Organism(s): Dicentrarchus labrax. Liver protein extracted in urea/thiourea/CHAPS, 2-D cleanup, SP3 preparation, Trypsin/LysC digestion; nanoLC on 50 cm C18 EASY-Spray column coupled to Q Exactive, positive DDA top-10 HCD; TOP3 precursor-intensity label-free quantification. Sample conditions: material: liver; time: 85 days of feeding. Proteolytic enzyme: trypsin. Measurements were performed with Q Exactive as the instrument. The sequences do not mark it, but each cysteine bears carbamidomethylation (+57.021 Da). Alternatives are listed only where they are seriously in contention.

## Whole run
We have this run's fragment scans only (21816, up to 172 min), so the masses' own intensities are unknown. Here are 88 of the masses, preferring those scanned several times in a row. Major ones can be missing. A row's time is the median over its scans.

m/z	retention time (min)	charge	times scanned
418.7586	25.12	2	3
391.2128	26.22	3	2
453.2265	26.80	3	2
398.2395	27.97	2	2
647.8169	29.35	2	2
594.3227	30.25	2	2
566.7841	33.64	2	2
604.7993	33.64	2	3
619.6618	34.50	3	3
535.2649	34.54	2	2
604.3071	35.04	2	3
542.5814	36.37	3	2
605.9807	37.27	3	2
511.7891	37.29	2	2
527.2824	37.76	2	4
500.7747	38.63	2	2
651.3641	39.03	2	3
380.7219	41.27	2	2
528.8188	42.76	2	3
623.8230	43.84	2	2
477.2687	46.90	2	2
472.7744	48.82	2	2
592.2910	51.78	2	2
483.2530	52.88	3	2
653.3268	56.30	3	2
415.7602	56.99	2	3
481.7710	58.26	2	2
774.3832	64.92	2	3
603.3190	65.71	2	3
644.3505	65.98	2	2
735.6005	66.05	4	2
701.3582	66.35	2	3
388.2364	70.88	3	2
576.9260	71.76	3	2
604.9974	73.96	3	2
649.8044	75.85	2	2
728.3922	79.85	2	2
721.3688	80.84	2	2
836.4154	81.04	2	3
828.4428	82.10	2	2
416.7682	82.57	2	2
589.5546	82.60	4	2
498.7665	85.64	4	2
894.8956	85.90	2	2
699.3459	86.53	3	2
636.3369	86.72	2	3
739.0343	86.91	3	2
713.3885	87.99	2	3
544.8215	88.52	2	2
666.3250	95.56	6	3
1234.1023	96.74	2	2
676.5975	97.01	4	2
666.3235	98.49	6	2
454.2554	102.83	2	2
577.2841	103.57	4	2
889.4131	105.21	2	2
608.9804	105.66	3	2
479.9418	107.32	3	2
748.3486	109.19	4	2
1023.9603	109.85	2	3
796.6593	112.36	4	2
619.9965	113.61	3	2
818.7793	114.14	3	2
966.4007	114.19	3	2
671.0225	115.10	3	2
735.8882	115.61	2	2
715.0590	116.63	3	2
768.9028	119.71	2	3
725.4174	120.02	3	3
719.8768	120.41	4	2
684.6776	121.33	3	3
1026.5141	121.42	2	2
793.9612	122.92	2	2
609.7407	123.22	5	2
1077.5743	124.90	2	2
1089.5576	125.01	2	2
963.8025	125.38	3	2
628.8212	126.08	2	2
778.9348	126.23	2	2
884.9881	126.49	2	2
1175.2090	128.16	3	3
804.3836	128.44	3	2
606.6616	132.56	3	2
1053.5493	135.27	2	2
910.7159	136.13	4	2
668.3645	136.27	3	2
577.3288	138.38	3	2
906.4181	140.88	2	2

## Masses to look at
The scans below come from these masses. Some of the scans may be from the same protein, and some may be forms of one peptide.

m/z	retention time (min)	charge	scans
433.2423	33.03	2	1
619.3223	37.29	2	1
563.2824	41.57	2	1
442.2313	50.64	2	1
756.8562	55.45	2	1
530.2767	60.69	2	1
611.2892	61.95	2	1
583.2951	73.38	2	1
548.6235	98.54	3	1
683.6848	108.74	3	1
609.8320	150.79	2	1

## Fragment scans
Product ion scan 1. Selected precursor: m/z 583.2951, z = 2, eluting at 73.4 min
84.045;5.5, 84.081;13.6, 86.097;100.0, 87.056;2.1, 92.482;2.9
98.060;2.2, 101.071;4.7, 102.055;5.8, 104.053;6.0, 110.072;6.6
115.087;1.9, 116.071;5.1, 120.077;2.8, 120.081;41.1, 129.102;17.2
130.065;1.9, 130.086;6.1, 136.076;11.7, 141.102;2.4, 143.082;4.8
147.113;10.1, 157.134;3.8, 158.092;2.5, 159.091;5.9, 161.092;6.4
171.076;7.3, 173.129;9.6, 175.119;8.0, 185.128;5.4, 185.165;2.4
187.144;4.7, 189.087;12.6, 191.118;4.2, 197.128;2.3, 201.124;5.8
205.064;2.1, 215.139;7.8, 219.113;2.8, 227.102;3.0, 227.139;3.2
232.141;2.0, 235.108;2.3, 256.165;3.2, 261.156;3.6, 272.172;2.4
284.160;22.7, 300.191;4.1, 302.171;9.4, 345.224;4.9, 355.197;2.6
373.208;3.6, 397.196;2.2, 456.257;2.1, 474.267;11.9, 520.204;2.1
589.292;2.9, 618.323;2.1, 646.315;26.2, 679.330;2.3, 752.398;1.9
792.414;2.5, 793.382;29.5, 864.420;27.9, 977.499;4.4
Hits:
- STIAFGDELGR: very strong, 99%
From: Methylosome protein WDR77 (LOC127371789, A0A8C4NV59)
Interpreted peaks: 84.045 Imm-E-H2O | 86.097 Imm-L/I | 102.055 Imm-E | 120.081 Imm-F | 157.134 internal IA-CO | 158.092 y1-NH3 | 161.092 a2 | 171.076 b2-H2O | 175.119 y1 | 185.128 internal IA | 187.144 internal TI-CO | 189.087 b2 | 191.118 internal AF-CO | 197.128 internal TI-H2O | 215.139 internal TI | 219.113 internal AF | 232.141 y2 | 284.160 b3-H2O | 302.171 b3 | 345.224 y3 | 355.197 b4-H2O | 373.208 b4 | 397.196 y7²⁺ | 456.257 y4-H2O | 474.267 y4 | 589.292 y5 | 646.315 y6 | 793.382 y7 | 864.420 y8 | 977.499 y9

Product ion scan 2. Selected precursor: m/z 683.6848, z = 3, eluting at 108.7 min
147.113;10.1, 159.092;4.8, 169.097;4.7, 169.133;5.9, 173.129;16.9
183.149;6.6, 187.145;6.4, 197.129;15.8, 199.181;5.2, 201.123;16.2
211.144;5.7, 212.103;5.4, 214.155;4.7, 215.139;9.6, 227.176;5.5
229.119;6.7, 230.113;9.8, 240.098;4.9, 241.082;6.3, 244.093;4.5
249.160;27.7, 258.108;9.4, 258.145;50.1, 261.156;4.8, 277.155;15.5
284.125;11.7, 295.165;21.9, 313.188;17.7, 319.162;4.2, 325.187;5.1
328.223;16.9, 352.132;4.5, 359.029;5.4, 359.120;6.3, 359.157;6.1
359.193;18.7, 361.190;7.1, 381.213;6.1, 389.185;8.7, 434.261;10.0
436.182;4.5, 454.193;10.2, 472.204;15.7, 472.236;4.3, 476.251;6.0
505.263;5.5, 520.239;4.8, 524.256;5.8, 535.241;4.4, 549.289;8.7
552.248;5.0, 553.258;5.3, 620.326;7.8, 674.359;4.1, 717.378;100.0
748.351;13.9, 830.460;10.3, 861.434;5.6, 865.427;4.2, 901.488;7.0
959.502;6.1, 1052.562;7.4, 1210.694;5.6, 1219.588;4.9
Hits:
- LYLDQDLTQELPADSTVK: very strong, 99%
From: Isoleucine--tRNA ligase, cytoplasmic (iars1, A0A8C4EP23)
Interpreted peaks: 147.113 y1 | 249.160 a2 | 277.155 b2 | 284.125 internal PAD | 359.120 internal DQD | 359.157 internal TQE | 359.193 y7²⁺ | 434.261 y4 | 472.204 internal LDQD | 505.263 b4 | 520.239 internal YLDQ | 549.289 y5 | 620.326 y6 | 717.378 y7 | 748.351 b6 | 830.460 y8 | 861.434 b7 | 959.502 y9 | 1219.588 b10

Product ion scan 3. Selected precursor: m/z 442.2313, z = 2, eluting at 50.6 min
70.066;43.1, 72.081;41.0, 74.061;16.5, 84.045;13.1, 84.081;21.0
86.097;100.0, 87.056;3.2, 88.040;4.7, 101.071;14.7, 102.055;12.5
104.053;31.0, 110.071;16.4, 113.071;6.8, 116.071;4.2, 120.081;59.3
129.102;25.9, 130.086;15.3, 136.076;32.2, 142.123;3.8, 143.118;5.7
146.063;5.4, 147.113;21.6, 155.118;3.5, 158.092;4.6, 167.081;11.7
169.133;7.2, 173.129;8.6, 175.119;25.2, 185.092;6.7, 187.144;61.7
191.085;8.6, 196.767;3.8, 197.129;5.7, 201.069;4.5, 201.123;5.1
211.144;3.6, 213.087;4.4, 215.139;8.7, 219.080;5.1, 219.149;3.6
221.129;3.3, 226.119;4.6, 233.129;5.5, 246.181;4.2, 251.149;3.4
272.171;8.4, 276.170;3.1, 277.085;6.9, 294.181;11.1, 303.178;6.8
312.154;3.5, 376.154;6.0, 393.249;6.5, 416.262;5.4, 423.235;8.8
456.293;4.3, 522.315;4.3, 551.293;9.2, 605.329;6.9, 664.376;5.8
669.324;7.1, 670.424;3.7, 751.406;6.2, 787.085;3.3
Hits:
- TIM[Oxidation]EVFK: strong, 85%
- something else: very weak, 15%
From: Glutathione S-transferase (gsta.1, A0A8C4DC55)
Interpreted peaks: 72.081 Imm-V | 74.061 a1 | 84.045 Imm-E-H2O | 84.081 Imm-K-NH3 | 86.097 Imm-L/I | 102.055 Imm-E | 104.053 Imm-M | 120.081 Imm-F | 129.102 y1-H2O | 130.086 y1-NH3 | 147.113 y1 | 187.144 a2 | 197.129 b2-H2O | 215.139 b2 | 276.170 y2-H2O | 277.085 internal M[Oxidation]E | 294.181 y2 | 376.154 internal M[Oxidation]EV | 393.249 y3 | 605.329 y5-CH4SO | 669.324 y5

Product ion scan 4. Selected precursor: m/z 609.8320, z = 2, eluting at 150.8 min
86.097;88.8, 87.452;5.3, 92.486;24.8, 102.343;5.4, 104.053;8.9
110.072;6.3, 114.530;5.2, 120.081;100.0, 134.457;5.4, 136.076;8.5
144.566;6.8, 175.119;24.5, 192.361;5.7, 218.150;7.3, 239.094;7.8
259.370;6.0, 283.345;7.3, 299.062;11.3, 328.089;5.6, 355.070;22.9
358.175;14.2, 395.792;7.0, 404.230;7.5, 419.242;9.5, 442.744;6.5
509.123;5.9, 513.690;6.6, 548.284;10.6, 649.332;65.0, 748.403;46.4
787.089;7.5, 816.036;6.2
Hits:
- [Gln->pyro-Glu]-QVFLVTELMR: very strong, 99%
From: Ribosomal protein S6 kinase (rps6ka1, A0A8C4DDN2)
Interpreted peaks: 86.097 Imm-L/I | 104.053 Imm-M | 120.081 Imm-F | 175.119 y1 | 358.175 b3 | 419.242 y3 | 548.284 y4 | 649.332 y5 | 748.403 y6

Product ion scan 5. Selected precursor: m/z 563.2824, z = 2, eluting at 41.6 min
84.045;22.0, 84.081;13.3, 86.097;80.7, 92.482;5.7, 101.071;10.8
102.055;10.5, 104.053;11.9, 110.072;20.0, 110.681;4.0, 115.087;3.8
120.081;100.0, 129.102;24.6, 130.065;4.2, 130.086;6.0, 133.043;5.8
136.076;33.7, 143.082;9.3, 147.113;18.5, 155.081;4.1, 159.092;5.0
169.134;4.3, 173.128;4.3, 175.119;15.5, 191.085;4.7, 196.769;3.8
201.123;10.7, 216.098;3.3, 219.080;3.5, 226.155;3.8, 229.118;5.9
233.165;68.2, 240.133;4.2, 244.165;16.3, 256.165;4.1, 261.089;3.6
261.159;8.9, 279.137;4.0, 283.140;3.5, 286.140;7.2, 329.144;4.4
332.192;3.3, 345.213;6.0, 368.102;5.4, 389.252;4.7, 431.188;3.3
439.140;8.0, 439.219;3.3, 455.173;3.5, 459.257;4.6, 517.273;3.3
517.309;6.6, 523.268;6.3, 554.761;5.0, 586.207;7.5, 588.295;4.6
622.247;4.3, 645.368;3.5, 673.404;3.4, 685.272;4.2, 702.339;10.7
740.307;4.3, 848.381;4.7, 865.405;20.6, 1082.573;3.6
Hits:
- FLYNENTPK: very strong, 99%
From: Isoleucine--tRNA ligase, cytoplasmic (iars1, A0A8C4EP23)
Interpreted peaks: 84.045 Imm-E-H2O | 84.081 Imm-K-NH3 | 86.097 Imm-L/I | 102.055 Imm-E | 120.081 Imm-F | 129.102 y1-H2O | 130.086 y1-NH3 | 136.076 Imm-Y | 147.113 y1 | 216.098 internal NT | 226.155 y2-H2O | 233.165 a2 | 244.165 y2 | 261.159 b2 | 286.140 y5-NH3²⁺ | 345.213 y3 | 459.257 y4 | 588.295 y5 | 702.339 y6 | 848.381 y7-NH3 | 865.405 y7

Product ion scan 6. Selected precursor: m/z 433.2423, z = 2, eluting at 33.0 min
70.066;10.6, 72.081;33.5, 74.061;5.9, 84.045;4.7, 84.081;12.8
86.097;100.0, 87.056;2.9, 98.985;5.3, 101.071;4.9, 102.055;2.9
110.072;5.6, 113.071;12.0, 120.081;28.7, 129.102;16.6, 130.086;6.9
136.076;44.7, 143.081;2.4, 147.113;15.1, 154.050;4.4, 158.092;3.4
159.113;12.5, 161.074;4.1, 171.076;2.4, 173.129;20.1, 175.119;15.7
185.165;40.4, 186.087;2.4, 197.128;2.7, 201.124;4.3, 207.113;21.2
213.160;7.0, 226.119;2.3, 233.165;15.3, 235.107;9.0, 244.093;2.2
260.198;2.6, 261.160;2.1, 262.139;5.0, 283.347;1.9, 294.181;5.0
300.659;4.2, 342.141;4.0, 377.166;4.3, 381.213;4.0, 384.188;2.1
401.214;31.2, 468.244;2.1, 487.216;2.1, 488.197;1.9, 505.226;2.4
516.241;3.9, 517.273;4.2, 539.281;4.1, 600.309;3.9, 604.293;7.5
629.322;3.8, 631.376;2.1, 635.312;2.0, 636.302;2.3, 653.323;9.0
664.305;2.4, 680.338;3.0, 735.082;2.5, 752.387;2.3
Hits:
- LVNASSFK: very strong, 99%
From: Isoleucine--tRNA ligase, cytoplasmic (iars1, A0A8C4EP23)
Interpreted peaks: 72.081 Imm-V | 84.081 Imm-K-NH3 | 86.097 Imm-L/I | 87.056 Imm-N | 120.081 Imm-F | 129.102 y1-H2O | 130.086 y1-NH3 | 147.113 y1 | 158.092 internal NA-CO | 185.165 a2 | 186.087 internal NA | 207.113 internal SF-CO | 213.160 b2 | 235.107 internal SF | 294.181 y2 | 381.213 y3 | 468.244 y4 | 539.281 y5 | 635.312 y6-H2O | 636.302 y6-NH3 | 653.323 y6 | 752.387 y7

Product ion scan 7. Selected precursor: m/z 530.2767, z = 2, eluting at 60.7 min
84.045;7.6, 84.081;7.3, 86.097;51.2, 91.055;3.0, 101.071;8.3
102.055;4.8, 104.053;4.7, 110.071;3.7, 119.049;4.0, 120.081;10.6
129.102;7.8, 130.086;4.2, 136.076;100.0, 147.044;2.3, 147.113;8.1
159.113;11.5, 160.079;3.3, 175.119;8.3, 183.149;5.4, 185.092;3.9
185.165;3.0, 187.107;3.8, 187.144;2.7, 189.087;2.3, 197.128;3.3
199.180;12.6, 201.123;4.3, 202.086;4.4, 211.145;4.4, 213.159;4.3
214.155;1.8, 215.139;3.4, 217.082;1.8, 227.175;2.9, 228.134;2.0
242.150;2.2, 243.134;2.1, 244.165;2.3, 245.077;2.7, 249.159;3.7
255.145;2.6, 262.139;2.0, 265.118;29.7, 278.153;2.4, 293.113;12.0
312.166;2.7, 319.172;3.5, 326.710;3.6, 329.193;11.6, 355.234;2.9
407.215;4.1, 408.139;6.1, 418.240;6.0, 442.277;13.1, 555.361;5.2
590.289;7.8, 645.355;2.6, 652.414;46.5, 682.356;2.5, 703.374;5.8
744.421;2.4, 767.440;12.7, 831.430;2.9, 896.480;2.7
Hits:
- YEDPILGPR: very strong, 99%
From: Leucine--tRNA ligase, cytoplasmic (LOC127363473, A0A8C4GK88)
Interpreted peaks: 84.045 Imm-E-H2O | 86.097 Imm-L/I | 102.055 Imm-E | 136.076 Imm-Y | 175.119 y1 | 183.149 internal PI-CO | 211.145 internal PI | 217.082 internal ED-CO | 245.077 internal ED | 255.145 y2-NH3 | 265.118 a2 | 293.113 b2 | 312.166 y3-NH3 | 326.710 y6²⁺ | 329.193 y3 | 408.139 b3 | 442.277 y4 | 555.361 y5 | 652.414 y6 | 767.440 y7 | 896.480 y8
Looks chimeric with: IIQLGDVSGR/2 at m/z 529.30, with 227.175 b2 | 319.172 y3 | 355.234 b3 | 418.240 y4 | 590.289 y6 | 703.374 y7 | 831.430 y8

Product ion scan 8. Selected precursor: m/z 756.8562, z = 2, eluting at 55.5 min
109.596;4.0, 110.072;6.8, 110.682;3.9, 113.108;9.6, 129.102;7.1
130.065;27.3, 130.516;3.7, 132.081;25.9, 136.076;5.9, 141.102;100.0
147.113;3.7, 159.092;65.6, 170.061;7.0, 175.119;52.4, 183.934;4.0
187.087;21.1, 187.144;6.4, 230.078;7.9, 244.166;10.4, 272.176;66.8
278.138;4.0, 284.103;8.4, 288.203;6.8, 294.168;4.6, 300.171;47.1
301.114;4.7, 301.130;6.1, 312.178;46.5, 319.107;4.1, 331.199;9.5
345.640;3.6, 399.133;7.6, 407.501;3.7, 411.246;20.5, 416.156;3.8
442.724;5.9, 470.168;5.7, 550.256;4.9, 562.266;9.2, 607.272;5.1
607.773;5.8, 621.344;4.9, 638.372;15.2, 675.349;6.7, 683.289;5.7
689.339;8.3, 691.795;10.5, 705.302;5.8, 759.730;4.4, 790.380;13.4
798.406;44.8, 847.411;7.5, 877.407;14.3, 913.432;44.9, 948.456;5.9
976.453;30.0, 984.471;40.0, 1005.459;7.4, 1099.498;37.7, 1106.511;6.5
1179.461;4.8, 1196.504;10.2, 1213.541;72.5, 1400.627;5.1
Hits:
- LWNDADCNLVHR: very strong, 98%
From: Asialoglycoprotein receptor-like 1 (asgrl1, A0A8C4EYC9)
Interpreted peaks: 110.072 Imm-H | 159.092 Imm-W | 175.119 y1 | 230.078 internal ND | 272.176 a2 | 294.168 y2-H2O | 300.171 b2 | 301.114 internal NDA | 301.130 internal WN | 312.178 y2 | 411.246 y3 | 416.156 internal WND | 550.256 y9²⁺ | 607.272 y10²⁺ | 607.773 y10²⁺ 13C | 621.344 y5-NH3 | 638.372 y5 | 691.795 y11-NH3²⁺ | 798.406 y6 | 913.432 y7 | 984.471 y8 | 1099.498 y9 | 1196.504 y10-NH3 | 1213.541 y10

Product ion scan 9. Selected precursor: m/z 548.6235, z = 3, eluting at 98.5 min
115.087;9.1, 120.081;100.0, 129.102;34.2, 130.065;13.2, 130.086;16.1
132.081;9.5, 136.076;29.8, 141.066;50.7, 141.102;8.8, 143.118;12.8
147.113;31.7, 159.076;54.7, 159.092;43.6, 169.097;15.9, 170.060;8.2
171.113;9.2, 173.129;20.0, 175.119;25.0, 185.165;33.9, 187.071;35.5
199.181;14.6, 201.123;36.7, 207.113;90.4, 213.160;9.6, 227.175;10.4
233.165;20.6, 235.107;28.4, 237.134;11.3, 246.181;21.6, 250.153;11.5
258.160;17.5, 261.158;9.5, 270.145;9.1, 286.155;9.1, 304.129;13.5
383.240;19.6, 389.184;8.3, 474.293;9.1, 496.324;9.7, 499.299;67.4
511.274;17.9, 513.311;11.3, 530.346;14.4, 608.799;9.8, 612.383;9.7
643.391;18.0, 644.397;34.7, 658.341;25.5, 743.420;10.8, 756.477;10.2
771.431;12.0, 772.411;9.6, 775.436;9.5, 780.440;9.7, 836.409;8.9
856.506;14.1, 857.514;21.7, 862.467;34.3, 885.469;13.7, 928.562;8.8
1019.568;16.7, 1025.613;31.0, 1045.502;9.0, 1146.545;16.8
Hits:
- DATSIHYLMLPQVR: very strong, 99%
From: Isoleucine--tRNA ligase, cytoplasmic (iars1, A0A8C4EP23)
Interpreted peaks: 136.076 Imm-Y | 159.076 a2 | 175.119 y1 | 187.071 b2 | 250.153 y4²⁺ | 499.299 y4 | 612.383 y5 | 743.420 y6 | 856.506 y7 | 1019.568 y8

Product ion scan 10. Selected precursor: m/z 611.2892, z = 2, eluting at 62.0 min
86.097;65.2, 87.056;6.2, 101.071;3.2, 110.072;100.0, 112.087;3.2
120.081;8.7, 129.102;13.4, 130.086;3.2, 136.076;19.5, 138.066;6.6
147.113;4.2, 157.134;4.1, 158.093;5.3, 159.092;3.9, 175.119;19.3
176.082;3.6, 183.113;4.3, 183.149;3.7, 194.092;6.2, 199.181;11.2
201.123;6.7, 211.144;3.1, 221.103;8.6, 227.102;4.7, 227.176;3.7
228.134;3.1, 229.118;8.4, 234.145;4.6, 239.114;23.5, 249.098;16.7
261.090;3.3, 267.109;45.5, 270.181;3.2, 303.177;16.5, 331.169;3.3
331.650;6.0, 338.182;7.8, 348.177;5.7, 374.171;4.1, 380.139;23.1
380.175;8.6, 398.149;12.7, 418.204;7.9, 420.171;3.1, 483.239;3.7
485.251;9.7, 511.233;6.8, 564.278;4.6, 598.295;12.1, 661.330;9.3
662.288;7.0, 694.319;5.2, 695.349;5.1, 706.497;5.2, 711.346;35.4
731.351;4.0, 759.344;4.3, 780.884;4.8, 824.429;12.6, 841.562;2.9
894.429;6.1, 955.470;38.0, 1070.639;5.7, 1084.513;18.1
Hits:
- HEMLPEFYR: very strong, 99%
From: TATA-binding protein interacting (TIP20) domain-containing protein (cand1, A0A8C4HK43)
Interpreted peaks: 86.097 Imm-L/I | 110.072 Imm-H | 112.087 Imm-R-NH3 | 120.081 Imm-F | 136.076 Imm-Y | 158.093 y1-NH3 | 175.119 y1 | 183.149 internal LP-CO | 211.144 internal LP | 227.102 internal PE | 239.114 a2 | 249.098 b2-H2O | 261.090 internal EM | 267.109 b2 | 338.182 y2 | 374.171 internal PEF | 380.139 b3-H2O | 398.149 b3 | 483.239 a4 | 485.251 y3 | 511.233 b4 | 694.319 y5-NH3 | 711.346 y5 | 824.429 y6 | 955.470 y7 | 1084.513 y8

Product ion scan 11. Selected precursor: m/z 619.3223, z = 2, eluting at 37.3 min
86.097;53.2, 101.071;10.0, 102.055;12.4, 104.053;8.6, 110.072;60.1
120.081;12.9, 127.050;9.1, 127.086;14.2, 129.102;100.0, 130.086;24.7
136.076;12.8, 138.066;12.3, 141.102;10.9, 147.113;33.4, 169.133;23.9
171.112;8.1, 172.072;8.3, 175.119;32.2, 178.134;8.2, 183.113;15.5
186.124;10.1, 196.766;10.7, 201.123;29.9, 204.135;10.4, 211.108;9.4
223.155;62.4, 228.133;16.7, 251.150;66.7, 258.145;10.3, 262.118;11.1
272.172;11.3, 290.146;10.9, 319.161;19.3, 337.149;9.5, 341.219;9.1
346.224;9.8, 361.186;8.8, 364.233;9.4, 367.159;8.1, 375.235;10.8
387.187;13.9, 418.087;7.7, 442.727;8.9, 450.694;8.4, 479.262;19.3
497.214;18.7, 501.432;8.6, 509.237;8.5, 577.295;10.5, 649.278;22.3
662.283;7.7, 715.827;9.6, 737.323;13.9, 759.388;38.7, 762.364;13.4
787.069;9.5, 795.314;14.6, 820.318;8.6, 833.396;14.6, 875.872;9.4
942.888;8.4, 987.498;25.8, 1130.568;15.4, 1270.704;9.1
Hits:
- HLIDPASVEEK: strong, 90%
From: Isoleucine--tRNA ligase, cytoplasmic (iars1, A0A8C4EP23)
Interpreted peaks: 86.097 Imm-L/I | 102.055 Imm-E | 110.072 Imm-H | 129.102 y1-H2O | 130.086 y1-NH3 | 147.113 y1 | 223.155 a2 | 251.150 b2 | 258.145 y2-H2O | 346.224 b3-H2O | 364.233 b3 | 387.187 y3-H2O | 479.262 b4 | 759.388 y7 | 987.498 y9

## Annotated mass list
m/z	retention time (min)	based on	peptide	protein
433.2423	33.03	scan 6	LVNASSFK	iars1
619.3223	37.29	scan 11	HLIDPASVEEK	iars1
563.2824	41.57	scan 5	FLYNENTPK	iars1
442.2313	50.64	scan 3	TIM[Oxidation]EVFK	gsta.1
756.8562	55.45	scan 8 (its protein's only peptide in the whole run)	LWNDADCNLVHR	asgrl1 (rests on one peptide)
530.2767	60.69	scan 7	YEDPILGPR	Leucine--tRNA ligase, cytoplasmic (A0A8C4GK88)
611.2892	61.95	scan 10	HEMLPEFYR	cand1
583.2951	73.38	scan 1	STIAFGDELGR	Methylosome protein WDR77 (A0A8C4NV59)
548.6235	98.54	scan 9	DATSIHYLMLPQVR	iars1
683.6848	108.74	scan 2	LYLDQDLTQELPADSTVK	iars1
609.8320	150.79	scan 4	[Gln->pyro-Glu]-QVFLVTELMR	rps6ka1

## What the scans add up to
- Scans 2, 5, 6, 9 and 11: 5 peptides of Isoleucine--tRNA ligase, cytoplasmic (iars1, A0A8C4EP23). These scans cover residues 383-390, 674-682, 782-806 and 1188-1205 of its 1223 residues.